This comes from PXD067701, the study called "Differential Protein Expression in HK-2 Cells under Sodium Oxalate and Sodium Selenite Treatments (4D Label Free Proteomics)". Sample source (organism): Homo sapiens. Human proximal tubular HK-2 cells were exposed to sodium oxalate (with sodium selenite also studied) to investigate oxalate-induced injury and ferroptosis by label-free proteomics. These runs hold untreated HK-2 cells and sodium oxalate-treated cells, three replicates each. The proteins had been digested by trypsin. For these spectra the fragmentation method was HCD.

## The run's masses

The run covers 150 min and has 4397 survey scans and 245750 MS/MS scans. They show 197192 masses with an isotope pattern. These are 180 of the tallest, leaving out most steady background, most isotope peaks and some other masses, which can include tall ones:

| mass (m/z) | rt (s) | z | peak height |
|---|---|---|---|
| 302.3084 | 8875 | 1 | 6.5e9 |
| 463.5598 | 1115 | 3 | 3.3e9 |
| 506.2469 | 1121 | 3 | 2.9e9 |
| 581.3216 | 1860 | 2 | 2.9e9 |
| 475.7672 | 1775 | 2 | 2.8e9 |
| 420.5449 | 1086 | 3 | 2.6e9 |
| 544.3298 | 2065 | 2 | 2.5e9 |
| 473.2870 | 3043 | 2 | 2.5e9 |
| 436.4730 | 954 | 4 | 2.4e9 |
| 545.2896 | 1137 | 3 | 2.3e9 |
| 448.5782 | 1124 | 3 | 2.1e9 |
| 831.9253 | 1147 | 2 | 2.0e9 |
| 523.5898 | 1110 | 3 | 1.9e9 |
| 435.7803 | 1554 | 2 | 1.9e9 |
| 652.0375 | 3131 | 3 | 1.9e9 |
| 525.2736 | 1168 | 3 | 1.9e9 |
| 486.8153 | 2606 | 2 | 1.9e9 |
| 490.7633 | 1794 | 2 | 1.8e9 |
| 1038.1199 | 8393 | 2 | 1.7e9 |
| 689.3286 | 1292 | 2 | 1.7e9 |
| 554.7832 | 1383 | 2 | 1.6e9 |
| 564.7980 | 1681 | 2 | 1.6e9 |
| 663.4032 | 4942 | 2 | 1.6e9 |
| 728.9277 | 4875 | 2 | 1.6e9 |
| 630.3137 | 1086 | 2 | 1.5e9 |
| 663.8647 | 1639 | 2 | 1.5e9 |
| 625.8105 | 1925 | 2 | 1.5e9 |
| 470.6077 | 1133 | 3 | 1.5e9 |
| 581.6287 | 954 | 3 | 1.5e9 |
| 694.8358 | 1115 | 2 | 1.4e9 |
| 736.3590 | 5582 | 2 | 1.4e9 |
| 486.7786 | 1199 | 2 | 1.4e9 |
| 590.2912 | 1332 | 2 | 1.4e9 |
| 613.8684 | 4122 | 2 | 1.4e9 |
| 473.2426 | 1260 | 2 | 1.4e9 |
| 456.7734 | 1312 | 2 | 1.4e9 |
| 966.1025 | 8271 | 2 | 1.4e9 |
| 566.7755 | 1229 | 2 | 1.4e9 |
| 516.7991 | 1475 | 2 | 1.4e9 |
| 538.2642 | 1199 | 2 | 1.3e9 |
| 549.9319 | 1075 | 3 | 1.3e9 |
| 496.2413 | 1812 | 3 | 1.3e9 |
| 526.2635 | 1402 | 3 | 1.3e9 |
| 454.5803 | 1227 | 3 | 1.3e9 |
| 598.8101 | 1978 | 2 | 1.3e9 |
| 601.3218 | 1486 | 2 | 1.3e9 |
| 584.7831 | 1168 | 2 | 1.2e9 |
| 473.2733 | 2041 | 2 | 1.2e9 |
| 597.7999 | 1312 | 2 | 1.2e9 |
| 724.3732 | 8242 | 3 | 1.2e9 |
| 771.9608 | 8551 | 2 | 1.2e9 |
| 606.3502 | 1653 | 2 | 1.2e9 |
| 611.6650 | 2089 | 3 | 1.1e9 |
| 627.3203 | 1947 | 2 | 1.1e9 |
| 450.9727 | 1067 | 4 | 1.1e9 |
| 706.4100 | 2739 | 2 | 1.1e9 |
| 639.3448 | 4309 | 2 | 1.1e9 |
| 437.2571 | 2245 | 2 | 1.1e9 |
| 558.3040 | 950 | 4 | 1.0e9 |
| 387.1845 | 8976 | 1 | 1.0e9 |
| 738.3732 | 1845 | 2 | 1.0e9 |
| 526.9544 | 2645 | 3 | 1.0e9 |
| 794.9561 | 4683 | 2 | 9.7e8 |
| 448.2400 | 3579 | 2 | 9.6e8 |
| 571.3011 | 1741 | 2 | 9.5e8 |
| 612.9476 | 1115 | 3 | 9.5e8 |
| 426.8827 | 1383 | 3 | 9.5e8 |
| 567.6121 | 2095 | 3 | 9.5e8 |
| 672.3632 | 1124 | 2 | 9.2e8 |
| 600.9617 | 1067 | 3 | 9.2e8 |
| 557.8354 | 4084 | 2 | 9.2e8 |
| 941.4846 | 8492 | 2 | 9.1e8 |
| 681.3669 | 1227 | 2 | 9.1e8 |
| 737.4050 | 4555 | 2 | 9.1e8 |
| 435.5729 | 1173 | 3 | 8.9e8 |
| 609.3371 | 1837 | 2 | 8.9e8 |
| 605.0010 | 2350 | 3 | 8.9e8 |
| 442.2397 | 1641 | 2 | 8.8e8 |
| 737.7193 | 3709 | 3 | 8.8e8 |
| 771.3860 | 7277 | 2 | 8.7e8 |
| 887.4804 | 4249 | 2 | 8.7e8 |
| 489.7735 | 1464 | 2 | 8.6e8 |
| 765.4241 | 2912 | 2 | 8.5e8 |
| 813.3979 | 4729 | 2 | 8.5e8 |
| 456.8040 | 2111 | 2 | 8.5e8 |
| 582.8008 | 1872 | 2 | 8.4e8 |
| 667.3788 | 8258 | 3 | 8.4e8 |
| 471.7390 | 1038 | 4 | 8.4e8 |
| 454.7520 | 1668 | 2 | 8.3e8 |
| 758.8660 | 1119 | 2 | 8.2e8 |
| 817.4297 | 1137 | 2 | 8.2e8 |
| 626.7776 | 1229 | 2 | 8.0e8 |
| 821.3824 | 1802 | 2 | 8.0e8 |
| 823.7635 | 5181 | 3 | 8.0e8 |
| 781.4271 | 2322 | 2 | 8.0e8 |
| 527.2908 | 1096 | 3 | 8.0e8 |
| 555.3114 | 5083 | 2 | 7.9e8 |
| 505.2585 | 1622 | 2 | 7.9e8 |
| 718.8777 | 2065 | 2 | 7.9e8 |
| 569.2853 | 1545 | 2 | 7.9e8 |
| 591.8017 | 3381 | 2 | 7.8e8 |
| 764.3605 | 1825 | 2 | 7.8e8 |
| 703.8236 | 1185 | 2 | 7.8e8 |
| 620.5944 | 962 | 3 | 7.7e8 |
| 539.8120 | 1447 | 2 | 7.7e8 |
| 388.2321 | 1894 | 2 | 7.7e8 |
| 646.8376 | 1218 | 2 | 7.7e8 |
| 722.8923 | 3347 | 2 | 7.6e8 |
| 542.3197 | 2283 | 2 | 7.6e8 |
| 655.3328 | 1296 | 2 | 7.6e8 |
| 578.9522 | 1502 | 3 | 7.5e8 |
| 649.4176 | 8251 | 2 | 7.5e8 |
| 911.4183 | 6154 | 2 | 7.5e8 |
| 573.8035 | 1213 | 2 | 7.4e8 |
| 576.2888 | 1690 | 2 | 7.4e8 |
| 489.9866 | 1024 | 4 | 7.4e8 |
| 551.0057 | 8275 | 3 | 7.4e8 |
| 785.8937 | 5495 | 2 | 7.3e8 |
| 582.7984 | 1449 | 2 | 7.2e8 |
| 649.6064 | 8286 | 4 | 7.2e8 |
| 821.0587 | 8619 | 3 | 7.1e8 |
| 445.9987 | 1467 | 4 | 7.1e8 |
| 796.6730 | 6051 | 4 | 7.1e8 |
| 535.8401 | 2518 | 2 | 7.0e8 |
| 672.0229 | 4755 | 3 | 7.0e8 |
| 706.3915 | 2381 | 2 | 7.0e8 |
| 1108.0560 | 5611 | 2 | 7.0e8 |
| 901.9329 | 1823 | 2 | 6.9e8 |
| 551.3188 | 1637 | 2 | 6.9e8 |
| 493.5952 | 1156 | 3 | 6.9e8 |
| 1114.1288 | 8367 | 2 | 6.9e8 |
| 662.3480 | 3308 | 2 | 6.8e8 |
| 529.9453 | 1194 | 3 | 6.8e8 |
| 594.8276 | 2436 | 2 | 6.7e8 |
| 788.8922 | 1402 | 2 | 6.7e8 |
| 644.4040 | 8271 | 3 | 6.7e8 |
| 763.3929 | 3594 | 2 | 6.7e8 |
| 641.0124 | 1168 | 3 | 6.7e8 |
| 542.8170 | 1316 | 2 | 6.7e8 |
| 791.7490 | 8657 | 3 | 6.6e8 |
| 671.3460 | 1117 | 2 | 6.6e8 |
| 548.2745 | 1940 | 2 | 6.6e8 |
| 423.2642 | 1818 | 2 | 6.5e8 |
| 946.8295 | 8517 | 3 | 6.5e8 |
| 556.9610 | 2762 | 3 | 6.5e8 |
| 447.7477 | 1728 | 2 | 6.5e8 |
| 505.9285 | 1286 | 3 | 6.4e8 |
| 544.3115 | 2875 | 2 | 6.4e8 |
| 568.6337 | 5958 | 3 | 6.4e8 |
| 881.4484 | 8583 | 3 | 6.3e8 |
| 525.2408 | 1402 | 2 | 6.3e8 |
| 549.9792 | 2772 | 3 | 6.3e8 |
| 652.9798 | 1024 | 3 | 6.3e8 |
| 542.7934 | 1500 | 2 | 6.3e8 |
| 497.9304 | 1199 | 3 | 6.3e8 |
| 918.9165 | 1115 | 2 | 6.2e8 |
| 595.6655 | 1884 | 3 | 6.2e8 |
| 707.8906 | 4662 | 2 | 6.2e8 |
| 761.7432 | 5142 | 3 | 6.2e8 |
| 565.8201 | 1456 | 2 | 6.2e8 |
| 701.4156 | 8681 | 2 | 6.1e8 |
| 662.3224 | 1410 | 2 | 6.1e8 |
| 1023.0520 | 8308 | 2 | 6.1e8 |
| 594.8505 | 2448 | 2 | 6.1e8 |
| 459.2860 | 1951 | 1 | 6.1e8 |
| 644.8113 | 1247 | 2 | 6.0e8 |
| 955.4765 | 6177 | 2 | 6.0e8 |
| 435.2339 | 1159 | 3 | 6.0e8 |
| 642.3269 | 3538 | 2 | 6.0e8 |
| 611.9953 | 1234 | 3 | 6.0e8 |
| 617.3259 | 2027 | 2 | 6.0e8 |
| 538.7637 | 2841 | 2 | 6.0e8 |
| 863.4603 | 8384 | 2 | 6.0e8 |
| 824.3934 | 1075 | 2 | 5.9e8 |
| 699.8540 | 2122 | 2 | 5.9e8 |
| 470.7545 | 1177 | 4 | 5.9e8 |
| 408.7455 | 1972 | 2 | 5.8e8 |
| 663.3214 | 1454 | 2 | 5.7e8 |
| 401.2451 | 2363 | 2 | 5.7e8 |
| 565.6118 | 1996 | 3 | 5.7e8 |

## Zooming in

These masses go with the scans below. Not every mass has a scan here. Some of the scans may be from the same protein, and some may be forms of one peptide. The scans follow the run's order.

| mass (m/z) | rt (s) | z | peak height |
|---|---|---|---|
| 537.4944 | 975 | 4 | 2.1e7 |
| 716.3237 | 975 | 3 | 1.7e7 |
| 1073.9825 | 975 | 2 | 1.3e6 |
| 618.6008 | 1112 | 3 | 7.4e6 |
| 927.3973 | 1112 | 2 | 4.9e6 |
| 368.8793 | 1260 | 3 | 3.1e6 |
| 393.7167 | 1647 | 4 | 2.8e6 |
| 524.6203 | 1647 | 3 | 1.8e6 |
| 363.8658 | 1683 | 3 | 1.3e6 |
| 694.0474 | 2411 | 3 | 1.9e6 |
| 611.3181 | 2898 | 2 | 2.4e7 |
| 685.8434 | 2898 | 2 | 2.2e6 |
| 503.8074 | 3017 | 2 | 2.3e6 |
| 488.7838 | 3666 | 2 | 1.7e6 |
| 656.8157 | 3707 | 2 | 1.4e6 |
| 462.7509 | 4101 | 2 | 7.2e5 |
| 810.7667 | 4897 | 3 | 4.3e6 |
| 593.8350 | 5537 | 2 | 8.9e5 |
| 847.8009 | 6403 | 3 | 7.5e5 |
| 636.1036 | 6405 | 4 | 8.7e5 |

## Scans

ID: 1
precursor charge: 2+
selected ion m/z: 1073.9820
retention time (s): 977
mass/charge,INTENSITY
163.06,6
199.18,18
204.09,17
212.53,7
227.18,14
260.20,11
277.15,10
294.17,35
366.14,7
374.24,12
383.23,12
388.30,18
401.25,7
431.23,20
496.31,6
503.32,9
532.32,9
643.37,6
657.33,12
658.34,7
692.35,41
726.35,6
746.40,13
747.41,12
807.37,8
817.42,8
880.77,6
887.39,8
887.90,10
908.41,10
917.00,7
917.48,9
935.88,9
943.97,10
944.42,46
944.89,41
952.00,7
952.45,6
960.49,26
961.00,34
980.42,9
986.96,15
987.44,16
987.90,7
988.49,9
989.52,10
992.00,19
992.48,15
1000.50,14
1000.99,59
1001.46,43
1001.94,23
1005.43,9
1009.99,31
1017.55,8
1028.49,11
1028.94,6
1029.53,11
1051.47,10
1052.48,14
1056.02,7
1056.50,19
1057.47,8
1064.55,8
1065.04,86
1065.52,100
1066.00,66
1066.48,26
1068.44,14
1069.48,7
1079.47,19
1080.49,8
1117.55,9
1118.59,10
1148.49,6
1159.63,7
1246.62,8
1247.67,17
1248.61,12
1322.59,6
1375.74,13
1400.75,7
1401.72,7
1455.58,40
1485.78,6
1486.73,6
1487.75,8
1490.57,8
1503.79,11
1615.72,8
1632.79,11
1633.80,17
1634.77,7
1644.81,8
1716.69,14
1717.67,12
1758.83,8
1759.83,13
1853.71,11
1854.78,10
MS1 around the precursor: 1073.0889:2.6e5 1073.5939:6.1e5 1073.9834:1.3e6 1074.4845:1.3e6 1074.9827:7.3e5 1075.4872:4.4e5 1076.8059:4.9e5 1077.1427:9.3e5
Assigned peaks: 260.20 is y2, 374.24 is y3, 532.32 is y5, 692.35 is y6, 807.37 is y7, 908.41 is y8, 1068.44 is y9, 1716.69 is y14, 1005.43 is y16^2, 294.17 is b2, 431.23 is b3, 657.33 is b5, 980.42 is b7, 1079.47 is b8, 1455.58 is b11, 277.15 is b2-NH3, 1322.59 is b10-H2O, 935.88 is b15-NH3^2
Possible peptides: {"HRHPEC(cam)YVC(cam)TDC(cam)GTNLK": "secure, 99%"}

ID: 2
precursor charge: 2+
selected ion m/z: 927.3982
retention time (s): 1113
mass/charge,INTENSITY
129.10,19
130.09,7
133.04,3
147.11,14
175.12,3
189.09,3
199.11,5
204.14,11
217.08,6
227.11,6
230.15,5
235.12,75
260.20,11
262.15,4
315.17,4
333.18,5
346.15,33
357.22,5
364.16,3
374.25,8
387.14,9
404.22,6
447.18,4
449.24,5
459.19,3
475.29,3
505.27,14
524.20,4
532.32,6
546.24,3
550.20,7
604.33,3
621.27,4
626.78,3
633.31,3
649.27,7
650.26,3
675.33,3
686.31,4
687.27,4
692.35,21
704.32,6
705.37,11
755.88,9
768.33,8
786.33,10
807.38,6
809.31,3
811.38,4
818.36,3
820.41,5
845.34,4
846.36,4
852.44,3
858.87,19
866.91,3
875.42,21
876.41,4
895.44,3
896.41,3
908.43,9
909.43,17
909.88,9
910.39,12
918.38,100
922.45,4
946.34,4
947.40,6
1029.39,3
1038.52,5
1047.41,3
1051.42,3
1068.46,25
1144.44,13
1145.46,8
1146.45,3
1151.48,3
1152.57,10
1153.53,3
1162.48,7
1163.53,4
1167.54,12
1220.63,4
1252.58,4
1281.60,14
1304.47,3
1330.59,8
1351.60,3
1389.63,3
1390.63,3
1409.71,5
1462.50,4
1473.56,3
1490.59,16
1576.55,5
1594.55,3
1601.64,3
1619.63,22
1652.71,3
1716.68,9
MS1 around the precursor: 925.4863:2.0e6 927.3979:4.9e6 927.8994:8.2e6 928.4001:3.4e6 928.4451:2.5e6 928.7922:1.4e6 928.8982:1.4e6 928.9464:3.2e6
Against scan 1, this peptide measures about 293.17 Da lighter. Recurring here: that scan's y2, y3, y5, y6, y7 and y9. Shifted by that mass: that scan's b5 to 364.16 (b3 here), b7 to 687.27 (b5 here).
Assigned peaks: 147.11 is y1, 260.20 is y2, 374.25 is y3, 475.29 is y4, 532.32 is y5, 692.35 is y6, 807.38 is y7, 908.43 is y8, 1068.46 is y9, 1167.54 is y10, 1330.59 is y11, 1490.59 is y12, 1619.63 is y13, 858.87 is y14^2, 235.12 is b2, 364.16 is b3, 524.20 is b4, 687.27 is b5, 786.33 is b6, 1047.41 is b8, 129.10 is y1-H2O, 130.09 is y1-NH3, 357.22 is y3-NH3, 675.33 is y6-NH3, 1051.42 is y9-NH3, 1473.56 is y12-NH3, 1601.64 is y13-H2O, 346.15 is b3-H2O, 768.33 is b6-H2O, 1029.39 is b8-H2O, 1144.44 is b9-H2O, 1304.47 is b10-H2O, 1462.50 is b12-H2O, 1576.55 is b13-H2O, 845.34 is b14-H2O^2, 918.38 is prec-H2O^2, 199.11 is int. PE-CO, 227.11 is int. PE, 387.14 is int. PEC(cam), 550.20 is int. PEC(cam)Y, 809.31 is int. PEC(cam)YVC(cam), 133.04 is C(cam) immonium
Possible peptides: {"HPEC(cam)YVC(cam)TDC(cam)GTNLK": "secure, 99%"}

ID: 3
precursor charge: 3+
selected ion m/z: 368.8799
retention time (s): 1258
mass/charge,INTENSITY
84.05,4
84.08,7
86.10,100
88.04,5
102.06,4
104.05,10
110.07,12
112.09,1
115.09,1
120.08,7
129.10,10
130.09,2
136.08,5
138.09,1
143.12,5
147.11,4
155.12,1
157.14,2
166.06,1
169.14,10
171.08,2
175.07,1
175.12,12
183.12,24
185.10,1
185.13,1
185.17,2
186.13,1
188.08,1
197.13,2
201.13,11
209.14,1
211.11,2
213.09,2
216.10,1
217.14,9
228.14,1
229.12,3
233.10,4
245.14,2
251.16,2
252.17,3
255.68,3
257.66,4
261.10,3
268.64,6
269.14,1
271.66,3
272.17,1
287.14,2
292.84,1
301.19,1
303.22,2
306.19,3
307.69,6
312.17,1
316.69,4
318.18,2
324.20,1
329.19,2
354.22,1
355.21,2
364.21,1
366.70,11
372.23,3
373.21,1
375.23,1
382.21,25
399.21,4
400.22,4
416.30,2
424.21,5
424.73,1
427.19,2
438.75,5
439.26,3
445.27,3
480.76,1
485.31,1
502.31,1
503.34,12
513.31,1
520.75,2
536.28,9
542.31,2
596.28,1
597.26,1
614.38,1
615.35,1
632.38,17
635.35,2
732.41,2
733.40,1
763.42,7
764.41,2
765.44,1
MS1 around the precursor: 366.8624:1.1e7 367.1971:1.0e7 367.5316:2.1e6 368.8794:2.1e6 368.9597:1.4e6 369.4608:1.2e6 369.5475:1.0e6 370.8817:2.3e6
Assigned peaks: 147.11 is y1, 503.34 is y4, 252.17 is y4^2, 632.38 is y5, 316.69 is y5^2, 763.42 is y6, 382.21 is y6^2, 438.75 is y7^2, 292.84 is y7^3, 229.12 is b2, 129.10 is y1-H2O, 130.09 is y1-NH3, 485.31 is y4-H2O, 615.35 is y5-NH3, 307.69 is y5-H2O^2, 373.21 is y6-H2O^2, 211.11 is b2-H2O, 324.20 is b3-H2O, 88.04 is a1, 201.13 is a2, 217.14 is int. IM-CO, 233.10 is int. ME-CO, 245.14 is int. IM, 261.10 is int. ME, 84.05 is E-H2O immonium, 84.08 is K-NH3 immonium, 86.10 is L/I immonium, 102.06 is E immonium, 104.05 is M immonium, 112.09 is R-NH3 immonium
Possible peptides: {"DLIMERVTK": "favoured, 80%"}

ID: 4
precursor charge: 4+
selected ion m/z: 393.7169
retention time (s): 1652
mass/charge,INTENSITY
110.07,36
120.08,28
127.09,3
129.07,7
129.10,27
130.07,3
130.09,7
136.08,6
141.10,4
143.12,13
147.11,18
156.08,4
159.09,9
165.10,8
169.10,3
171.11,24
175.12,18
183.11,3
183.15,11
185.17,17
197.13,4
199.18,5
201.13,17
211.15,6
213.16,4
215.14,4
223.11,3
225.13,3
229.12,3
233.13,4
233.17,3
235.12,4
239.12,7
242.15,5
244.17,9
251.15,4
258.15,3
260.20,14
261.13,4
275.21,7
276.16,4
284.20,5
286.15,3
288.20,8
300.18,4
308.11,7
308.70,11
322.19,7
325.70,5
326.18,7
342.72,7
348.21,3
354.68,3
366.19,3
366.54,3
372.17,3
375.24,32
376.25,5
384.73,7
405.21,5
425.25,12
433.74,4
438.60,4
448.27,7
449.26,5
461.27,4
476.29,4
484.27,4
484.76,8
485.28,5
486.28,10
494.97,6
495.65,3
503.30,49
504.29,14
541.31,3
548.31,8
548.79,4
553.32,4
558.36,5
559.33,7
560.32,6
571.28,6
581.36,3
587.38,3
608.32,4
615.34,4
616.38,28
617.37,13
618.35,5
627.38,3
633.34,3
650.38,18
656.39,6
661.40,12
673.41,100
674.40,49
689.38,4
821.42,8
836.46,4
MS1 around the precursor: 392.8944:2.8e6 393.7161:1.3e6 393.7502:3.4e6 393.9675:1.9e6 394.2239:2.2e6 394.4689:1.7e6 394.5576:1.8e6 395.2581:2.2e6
Assigned peaks: 175.12 is y1, 288.20 is y2, 425.25 is y3, 553.32 is y4, 650.38 is y5, 325.70 is y5^2, 836.46 is y6, 548.79 is y8^2, 366.19 is y8^3, 633.34 is y5-NH3, 110.07 is H immonium, 136.08 is Y immonium, 159.09 is W immonium
Possible peptides: {"AGPLHPYWPQHLR": "probable, 85%"}

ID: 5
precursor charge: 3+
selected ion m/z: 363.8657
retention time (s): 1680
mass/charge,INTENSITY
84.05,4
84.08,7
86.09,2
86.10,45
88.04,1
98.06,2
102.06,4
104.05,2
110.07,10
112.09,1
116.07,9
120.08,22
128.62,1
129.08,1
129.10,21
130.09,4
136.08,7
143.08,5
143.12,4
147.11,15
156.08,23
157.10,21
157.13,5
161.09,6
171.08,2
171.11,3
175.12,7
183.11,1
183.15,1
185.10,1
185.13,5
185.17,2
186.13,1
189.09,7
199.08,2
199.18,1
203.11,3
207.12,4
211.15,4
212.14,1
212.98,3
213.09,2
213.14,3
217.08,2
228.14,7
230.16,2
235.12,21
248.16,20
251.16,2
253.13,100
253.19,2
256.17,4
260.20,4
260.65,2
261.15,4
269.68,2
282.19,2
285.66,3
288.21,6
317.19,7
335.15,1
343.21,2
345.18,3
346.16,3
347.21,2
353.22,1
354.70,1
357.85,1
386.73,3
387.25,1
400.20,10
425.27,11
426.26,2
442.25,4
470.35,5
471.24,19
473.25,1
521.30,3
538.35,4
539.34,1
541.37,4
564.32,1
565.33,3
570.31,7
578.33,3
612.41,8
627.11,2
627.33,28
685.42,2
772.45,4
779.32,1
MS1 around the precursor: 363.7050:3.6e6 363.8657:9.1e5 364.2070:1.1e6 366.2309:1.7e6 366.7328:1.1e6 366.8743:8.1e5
Assigned peaks: 175.12 is y1, 288.21 is y2, 425.27 is y3, 213.14 is y3^2, 538.35 is y4, 269.68 is y4^2, 685.42 is y5, 343.21 is y5^2, 772.45 is y6, 386.73 is y6^2, 189.09 is b2, 442.25 is y7-H2O^2, 171.08 is b2-H2O, 161.09 is a2, 84.05 is E-H2O immonium, 86.10 is L/I immonium, 102.06 is E immonium, 110.07 is H immonium, 112.09 is R-NH3 immonium, 120.08 is F immonium
Possible peptides: {"STESFLHLR": "probable, 90%"}

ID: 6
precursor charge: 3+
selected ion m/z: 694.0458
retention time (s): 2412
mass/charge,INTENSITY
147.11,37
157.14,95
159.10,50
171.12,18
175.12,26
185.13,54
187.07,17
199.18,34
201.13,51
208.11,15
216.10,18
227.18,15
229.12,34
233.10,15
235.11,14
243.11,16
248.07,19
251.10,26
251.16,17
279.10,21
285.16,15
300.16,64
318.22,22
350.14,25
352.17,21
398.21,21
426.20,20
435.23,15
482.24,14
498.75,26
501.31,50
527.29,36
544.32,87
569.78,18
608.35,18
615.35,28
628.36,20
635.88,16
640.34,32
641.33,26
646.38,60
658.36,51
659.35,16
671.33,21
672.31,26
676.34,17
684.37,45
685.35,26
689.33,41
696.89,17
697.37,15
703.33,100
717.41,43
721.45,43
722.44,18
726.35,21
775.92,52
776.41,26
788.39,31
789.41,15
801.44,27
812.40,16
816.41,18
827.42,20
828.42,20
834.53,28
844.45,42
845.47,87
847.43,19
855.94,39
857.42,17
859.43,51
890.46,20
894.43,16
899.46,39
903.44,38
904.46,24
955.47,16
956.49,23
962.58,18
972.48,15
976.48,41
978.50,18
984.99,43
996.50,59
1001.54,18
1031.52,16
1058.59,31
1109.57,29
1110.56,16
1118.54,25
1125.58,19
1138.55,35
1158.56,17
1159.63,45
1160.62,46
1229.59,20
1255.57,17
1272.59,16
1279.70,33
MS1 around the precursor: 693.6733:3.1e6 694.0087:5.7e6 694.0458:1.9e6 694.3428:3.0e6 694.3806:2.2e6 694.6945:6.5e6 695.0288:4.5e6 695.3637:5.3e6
Assigned peaks: 175.12 is y1, 703.33 is y6, 352.17 is y6^2, 816.41 is y7, 903.44 is y8, 1031.52 is y9, 1118.54 is y10, 890.46 is y16^2, 398.21 is b4, 608.35 is b6, 721.45 is b7, 834.53 is b8, 962.58 is b9, 1229.59 is y11-NH3, 671.33 is y12-H2O^2, 1160.62 is b11-NH3
Possible peptides: {"GSRPPLILQSQSLPC(cam)SSPR": "probable, 90%"}

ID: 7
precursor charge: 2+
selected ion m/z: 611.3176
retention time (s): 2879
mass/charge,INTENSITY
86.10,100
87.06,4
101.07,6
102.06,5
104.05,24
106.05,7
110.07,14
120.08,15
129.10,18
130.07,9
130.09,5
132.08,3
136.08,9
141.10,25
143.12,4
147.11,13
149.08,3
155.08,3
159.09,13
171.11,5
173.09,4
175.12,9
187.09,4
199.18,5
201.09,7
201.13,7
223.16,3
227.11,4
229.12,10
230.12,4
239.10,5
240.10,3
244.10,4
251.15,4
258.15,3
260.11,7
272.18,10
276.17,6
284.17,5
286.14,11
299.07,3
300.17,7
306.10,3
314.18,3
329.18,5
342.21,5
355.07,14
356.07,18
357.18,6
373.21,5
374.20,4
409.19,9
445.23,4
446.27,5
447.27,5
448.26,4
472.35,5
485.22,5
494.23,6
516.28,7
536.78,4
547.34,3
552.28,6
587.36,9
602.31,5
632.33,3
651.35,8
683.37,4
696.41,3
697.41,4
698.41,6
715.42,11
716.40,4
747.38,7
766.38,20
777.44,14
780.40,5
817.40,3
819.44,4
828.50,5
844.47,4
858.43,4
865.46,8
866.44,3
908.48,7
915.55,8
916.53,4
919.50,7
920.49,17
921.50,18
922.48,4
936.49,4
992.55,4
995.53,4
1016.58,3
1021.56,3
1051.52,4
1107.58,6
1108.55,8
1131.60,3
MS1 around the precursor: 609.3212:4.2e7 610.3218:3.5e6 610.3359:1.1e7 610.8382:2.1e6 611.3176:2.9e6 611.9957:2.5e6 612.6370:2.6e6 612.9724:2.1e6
Assigned peaks: 175.12 is y1, 276.17 is y2, 552.28 is y4, 651.35 is y5, 766.38 is y6, 865.46 is y7, 936.49 is y8, 1051.52 is y9, 1108.55 is y10, 171.11 is b2, 286.14 is b3, 357.18 is b4, 817.40 is b8, 143.12 is a2, 258.15 is a3, 329.18 is a4, 602.31 is prec-H2O^2, 244.10 is int. GDA, 314.18 is int. VDV, 86.10 is L/I immonium, 102.06 is E immonium, 120.08 is F immonium
Possible peptides: {"LGDAVDVFETR": "secure, 99%"}

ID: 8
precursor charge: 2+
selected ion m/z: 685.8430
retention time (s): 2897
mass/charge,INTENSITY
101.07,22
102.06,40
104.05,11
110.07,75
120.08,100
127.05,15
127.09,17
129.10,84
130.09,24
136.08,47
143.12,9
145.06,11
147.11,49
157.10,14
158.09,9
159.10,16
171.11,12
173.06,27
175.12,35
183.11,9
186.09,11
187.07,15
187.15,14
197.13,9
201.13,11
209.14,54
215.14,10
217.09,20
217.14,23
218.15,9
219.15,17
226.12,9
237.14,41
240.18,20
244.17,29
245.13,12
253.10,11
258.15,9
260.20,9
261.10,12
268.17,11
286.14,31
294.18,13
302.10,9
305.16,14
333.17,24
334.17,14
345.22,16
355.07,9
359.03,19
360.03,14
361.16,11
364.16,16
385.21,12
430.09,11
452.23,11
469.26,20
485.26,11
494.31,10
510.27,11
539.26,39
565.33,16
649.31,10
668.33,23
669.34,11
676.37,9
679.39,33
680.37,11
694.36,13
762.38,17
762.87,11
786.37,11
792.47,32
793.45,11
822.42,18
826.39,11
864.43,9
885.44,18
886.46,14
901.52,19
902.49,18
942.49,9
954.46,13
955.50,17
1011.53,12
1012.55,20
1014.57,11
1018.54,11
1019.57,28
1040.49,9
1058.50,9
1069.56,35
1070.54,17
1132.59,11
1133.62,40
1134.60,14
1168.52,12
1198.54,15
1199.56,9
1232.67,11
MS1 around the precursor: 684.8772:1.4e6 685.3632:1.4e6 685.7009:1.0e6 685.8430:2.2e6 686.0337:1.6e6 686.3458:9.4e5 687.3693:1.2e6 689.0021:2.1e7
Assigned peaks: 147.11 is y1, 260.20 is y2, 494.31 is y4, 679.39 is y6, 792.47 is y7, 1012.55 is y9, 173.06 is b2, 302.10 is b3, 129.10 is y1-H2O, 130.09 is y1-NH3, 469.26 is y8-H2O^2, 145.06 is a2, 102.06 is E immonium, 120.08 is F immonium, 136.08 is Y immonium
Possible peptides: {"GDEGGYINASFIK": "secure, 99%"}

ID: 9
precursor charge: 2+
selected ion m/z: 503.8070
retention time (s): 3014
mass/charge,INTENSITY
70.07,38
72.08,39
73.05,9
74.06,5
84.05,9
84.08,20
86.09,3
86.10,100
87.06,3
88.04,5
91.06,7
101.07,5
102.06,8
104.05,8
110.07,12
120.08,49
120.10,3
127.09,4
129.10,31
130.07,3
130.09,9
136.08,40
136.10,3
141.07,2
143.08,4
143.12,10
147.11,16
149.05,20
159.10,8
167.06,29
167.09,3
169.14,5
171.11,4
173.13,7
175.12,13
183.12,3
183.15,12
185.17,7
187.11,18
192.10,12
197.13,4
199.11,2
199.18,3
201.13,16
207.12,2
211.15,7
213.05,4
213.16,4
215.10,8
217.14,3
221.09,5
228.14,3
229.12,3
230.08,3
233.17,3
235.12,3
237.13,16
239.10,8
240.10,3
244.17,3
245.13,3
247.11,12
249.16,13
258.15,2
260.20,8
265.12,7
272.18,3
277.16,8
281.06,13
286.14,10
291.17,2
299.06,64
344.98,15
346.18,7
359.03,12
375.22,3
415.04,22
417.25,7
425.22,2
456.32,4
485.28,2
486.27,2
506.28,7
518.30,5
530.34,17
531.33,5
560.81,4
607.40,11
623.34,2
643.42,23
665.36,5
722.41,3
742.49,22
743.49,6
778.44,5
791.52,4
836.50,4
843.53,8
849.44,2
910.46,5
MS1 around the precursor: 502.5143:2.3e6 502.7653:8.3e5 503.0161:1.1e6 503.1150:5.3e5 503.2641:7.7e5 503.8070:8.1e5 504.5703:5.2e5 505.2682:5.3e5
Assigned peaks: 175.12 is y1, 417.25 is y3, 530.34 is y4, 643.42 is y5, 742.49 is y6, 843.53 is y7, 265.12 is b2, 247.11 is b2-H2O, 346.18 is b3-H2O, 237.13 is a2, 72.08 is V immonium, 74.06 is T immonium, 84.05 is E-H2O immonium, 86.10 is L/I immonium, 102.06 is E immonium, 136.08 is Y immonium
Possible peptides: {"YTVILIER": "probable, 90%"}

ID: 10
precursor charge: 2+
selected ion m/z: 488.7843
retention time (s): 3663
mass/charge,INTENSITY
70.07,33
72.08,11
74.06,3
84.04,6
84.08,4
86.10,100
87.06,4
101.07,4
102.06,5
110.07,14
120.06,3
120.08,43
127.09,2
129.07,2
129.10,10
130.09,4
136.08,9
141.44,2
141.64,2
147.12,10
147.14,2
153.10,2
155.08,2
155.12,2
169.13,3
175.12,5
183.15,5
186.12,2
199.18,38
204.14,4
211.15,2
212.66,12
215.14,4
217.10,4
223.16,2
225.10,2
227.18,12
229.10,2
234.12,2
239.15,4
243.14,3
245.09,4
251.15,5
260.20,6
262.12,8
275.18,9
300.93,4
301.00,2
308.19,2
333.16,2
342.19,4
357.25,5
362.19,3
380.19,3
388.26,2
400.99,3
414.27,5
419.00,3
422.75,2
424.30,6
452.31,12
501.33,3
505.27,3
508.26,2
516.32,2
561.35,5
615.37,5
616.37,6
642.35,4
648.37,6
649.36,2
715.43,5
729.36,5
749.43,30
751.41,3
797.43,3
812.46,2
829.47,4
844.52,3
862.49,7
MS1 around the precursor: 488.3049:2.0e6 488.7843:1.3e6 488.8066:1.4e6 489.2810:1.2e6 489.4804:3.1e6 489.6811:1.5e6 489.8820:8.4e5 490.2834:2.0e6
Assigned peaks: 147.12 is y1, 204.14 is y2, 388.26 is y4, 501.33 is y5, 616.37 is y6, 715.43 is y7, 829.47 is y8, 262.12 is b2, 129.10 is y1-H2O, 130.09 is y1-NH3, 186.12 is y2-H2O, 812.46 is y8-NH3, 245.09 is b2-NH3, 234.12 is a2, 72.08 is V immonium, 84.08 is K-NH3 immonium, 86.10 is L/I immonium, 87.06 is N immonium, 120.08 is F immonium
Possible peptides: {"FNVDLLAGK": "probable, 95%"}

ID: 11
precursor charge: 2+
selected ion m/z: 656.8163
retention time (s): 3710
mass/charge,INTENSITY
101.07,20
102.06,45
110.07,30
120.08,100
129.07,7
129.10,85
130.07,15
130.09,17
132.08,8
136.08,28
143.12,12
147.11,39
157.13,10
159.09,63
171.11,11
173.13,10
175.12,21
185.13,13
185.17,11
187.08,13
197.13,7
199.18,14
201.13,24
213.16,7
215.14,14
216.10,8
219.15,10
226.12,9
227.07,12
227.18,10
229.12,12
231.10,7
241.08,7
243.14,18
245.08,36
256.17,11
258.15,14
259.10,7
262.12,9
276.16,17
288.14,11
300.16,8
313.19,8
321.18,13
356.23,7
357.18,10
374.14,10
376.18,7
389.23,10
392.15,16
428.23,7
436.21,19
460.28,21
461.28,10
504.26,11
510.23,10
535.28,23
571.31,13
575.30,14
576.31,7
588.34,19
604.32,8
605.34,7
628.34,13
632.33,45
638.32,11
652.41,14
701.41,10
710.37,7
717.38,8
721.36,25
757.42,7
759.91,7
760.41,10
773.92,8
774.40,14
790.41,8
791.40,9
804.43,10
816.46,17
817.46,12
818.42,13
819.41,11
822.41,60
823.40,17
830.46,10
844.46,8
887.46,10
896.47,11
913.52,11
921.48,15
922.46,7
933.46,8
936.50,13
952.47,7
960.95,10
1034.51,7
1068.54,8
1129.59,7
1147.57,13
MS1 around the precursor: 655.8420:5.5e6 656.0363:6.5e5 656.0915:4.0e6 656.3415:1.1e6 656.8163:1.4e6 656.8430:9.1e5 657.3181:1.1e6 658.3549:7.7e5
Assigned peaks: 147.11 is y1, 321.18 is y3, 436.21 is y4, 535.28 is y5, 721.36 is y6, 822.41 is y7, 921.48 is y8, 1068.54 is y9, 245.08 is b2, 392.15 is b3, 129.10 is y1-H2O, 130.09 is y1-NH3, 227.07 is b2-H2O, 374.14 is b3-H2O, 102.06 is a1, 120.08 is F immonium, 159.09 is W immonium
Possible peptides: {"EDFVTWVDSSK": "secure, 99%"}

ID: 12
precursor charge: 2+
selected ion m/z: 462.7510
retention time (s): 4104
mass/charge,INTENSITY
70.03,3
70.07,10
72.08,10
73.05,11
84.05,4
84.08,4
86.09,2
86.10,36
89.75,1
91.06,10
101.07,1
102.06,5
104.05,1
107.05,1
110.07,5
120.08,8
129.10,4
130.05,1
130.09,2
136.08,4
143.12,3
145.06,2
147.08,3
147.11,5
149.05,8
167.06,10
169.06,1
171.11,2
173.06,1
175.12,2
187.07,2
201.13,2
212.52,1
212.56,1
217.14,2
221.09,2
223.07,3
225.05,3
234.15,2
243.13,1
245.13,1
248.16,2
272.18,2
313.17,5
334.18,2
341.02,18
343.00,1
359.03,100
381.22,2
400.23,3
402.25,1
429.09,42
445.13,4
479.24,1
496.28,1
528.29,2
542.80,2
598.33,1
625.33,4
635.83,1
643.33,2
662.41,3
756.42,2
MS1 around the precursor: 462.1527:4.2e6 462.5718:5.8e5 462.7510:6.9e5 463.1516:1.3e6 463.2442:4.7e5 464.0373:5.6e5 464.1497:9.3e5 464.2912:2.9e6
Assigned peaks: 147.11 is y1, 234.15 is y2, 381.22 is y3, 528.29 is y4, 313.17 is y5^2, 187.07 is b2, 129.10 is y1-H2O, 130.09 is y1-NH3, 169.06 is b2-H2O, 102.06 is a1, 70.07 is P immonium, 84.05 is E-H2O immonium, 84.08 is K-NH3 immonium, 86.10 is L/I immonium, 120.08 is F immonium
Possible peptides: {"EGLPFFSK": "probable, 90%"}

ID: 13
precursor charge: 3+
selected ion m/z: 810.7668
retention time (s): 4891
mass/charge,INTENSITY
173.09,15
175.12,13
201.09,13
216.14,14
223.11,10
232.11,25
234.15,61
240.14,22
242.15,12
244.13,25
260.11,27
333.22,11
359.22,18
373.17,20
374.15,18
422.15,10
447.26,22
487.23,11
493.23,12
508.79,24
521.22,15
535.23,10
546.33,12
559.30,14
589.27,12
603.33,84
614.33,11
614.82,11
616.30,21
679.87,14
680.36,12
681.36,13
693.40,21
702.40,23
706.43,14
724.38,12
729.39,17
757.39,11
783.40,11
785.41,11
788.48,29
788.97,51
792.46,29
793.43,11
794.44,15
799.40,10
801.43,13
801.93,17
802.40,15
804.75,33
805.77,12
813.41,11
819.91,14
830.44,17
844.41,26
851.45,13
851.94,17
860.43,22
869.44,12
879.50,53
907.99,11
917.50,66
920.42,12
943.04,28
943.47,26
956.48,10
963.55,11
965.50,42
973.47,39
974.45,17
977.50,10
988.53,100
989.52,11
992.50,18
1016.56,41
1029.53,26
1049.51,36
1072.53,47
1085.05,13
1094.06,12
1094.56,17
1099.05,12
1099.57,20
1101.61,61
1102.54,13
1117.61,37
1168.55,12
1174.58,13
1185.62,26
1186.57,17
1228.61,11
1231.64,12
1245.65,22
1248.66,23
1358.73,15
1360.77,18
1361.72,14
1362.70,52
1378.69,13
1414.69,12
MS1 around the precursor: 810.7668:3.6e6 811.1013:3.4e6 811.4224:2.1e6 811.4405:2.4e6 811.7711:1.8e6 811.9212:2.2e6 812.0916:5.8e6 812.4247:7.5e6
Assigned peaks: 234.15 is y2, 333.22 is y3, 447.26 is y4, 546.33 is y5, 693.40 is y6, 792.46 is y7, 879.50 is y8, 1016.56 is y9, 508.79 is y9^2, 1117.61 is y10, 559.30 is y10^2, 1245.65 is y11, 1358.73 is y12, 679.87 is y12^2, 851.45 is y15^2, 907.99 is y16^2, 965.50 is y17^2, 1029.53 is y18^2, 1094.06 is y19^2, 244.13 is b3, 373.17 is b4, 616.30 is b6, 729.39 is b7, 844.41 is b8, 487.23 is b9^2, 1072.53 is b10, 1185.62 is b11, 1414.69 is b13, 819.91 is b15^2, 869.44 is b16^2, 992.50 is b18^2, 1049.51 is b19^2, 1099.05 is b20^2, 1099.57 is y10-H2O, 1228.61 is y11-NH3, 614.33 is y11-H2O^2, 614.82 is y11-NH3^2, 785.41 is y14-NH3^2, 956.48 is y17-H2O^2, 1085.05 is y19-H2O^2, 1168.55 is b11-NH3, 860.43 is b16-H2O^2, 216.14 is a3, 804.75 is prec-H2O^3, 242.15 is int. LQ, 1094.56 is y19^2 13C
Possible peptides: {"SGVEKDLDEVLQTHSVFVNVSK": "secure, 99%"}

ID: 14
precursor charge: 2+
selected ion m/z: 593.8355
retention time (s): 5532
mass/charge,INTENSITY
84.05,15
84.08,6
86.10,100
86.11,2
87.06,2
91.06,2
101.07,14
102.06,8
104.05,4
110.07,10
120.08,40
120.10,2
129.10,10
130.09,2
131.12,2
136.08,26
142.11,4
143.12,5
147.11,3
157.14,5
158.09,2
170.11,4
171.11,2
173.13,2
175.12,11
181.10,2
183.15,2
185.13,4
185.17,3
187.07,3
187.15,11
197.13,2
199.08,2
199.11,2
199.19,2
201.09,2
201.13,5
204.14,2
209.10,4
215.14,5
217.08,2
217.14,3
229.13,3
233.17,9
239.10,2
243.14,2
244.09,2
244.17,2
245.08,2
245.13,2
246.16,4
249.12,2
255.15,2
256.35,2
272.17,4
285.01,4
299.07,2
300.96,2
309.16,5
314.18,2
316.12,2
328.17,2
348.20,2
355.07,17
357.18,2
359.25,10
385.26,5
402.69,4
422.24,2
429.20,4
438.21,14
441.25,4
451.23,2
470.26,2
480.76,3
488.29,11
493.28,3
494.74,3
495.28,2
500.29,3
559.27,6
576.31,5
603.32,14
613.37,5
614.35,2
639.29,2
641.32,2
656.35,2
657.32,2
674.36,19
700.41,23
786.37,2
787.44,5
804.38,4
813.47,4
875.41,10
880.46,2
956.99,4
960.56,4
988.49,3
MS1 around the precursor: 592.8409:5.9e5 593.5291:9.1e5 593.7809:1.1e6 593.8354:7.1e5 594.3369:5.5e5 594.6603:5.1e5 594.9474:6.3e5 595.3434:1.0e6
Assigned peaks: 175.12 is y1, 272.17 is y2, 385.26 is y3, 500.29 is y4, 613.37 is y5, 700.41 is y6, 960.56 is y8, 158.09 is y1-NH3, 255.15 is y2-NH3, 209.10 is b2-H2O, 102.06 is a1, 199.11 is a2, 84.05 is E-H2O immonium, 86.10 is L/I immonium, 120.08 is F immonium
Possible peptides: {"EPFISLDLPR": "secure, 98%"}

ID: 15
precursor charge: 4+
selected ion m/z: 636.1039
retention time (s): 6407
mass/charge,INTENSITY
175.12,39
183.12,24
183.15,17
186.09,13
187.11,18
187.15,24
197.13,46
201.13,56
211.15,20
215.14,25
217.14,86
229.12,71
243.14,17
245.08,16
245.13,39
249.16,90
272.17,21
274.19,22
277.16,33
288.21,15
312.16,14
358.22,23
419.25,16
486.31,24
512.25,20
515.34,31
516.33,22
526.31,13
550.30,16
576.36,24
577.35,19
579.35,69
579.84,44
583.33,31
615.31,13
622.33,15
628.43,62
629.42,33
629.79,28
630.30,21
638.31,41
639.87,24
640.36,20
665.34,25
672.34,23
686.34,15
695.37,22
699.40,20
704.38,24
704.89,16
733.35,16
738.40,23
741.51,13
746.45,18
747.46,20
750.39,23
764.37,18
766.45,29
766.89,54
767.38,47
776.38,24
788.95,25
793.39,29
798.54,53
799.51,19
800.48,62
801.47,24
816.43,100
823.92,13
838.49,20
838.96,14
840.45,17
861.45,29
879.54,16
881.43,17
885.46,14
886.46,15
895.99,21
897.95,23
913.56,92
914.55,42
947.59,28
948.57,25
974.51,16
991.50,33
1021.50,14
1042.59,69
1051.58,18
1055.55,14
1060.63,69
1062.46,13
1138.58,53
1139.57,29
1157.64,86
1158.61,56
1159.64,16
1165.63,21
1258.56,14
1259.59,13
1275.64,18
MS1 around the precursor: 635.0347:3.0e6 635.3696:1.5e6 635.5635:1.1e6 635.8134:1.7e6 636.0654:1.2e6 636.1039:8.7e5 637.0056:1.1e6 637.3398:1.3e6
Assigned peaks: 175.12 is y1, 274.19 is y2, 766.45 is y6, 879.54 is y7, 1051.58 is y9, 526.31 is y9^2, 1165.63 is y10, 583.33 is y10^2, 639.87 is y11^2, 704.38 is y12^2, 1021.50 is b9, 695.37 is y12-H2O^2
Possible peptides: {"FKELSSIDTLEINGDIHLLEVR": "probable, 90%"}

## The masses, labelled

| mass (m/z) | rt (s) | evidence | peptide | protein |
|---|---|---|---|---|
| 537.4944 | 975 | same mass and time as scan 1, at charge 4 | HRHPEC(cam)YVC(cam)TDC(cam)GTNLK | PDLIM1 |
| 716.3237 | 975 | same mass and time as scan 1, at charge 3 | HRHPEC(cam)YVC(cam)TDC(cam)GTNLK | PDLIM1 |
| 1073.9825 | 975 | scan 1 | HRHPEC(cam)YVC(cam)TDC(cam)GTNLK | PDLIM1 |
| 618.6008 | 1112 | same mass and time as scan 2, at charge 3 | HPEC(cam)YVC(cam)TDC(cam)GTNLK | PDLIM1 |
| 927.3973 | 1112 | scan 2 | HPEC(cam)YVC(cam)TDC(cam)GTNLK | PDLIM1 |
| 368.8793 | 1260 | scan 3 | DLIMERVTK (uncertain) | NIPBL, if the peptide is right |
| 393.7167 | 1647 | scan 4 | AGPLHPYWPQHLR | EBP |
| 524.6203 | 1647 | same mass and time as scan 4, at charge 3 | AGPLHPYWPQHLR | EBP |
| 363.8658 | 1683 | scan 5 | STESFLHLR | OPLAH |
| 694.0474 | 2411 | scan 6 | GSRPPLILQSQSLPC(cam)SSPR | NIPBL |
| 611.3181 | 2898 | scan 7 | LGDAVDVFETR | NUP58 |
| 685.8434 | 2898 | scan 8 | GDEGGYINASFIK | PTPN13 |
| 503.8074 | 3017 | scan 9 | YTVILIER | SBDS |
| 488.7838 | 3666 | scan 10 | FNVDLLAGK | LGALS8 |
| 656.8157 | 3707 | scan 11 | EDFVTWVDSSK | IMP3 |
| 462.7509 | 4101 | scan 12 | EGLPFFSK | PNPLA8 |
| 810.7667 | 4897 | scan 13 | SGVEKDLDEVLQTHSVFVNVSK | SBDS |
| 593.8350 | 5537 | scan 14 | EPFISLDLPR | PTPN13 |
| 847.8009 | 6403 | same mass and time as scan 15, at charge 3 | FKELSSIDTLEINGDIHLLEVR | LGALS8 |
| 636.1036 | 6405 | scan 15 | FKELSSIDTLEINGDIHLLEVR | LGALS8 |

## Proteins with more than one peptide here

- Scans 1 and 2: 2 peptides of PDZ and LIM domain protein 1 (PDLIM1, O00151). These scans cover residues 278-294 of its 329 residues.
- Scans 8 and 14: 2 peptides of Tyrosine-protein phosphatase non-receptor type 13 (PTPN13, Q12923). These scans cover residues 549-558 and 2257-2269 of its 2485 residues.
- Scans 9 and 13: 2 peptides of Ribosome maturation protein SBDS (SBDS, Q9Y3A5). These scans cover residues 41-62 and 128-135 of its 250 residues.
- Scans 10 and 15: 2 peptides of Galectin-8 (LGALS8, O00214). These scans cover residues 214-222 and 294-315 of its 317 residues.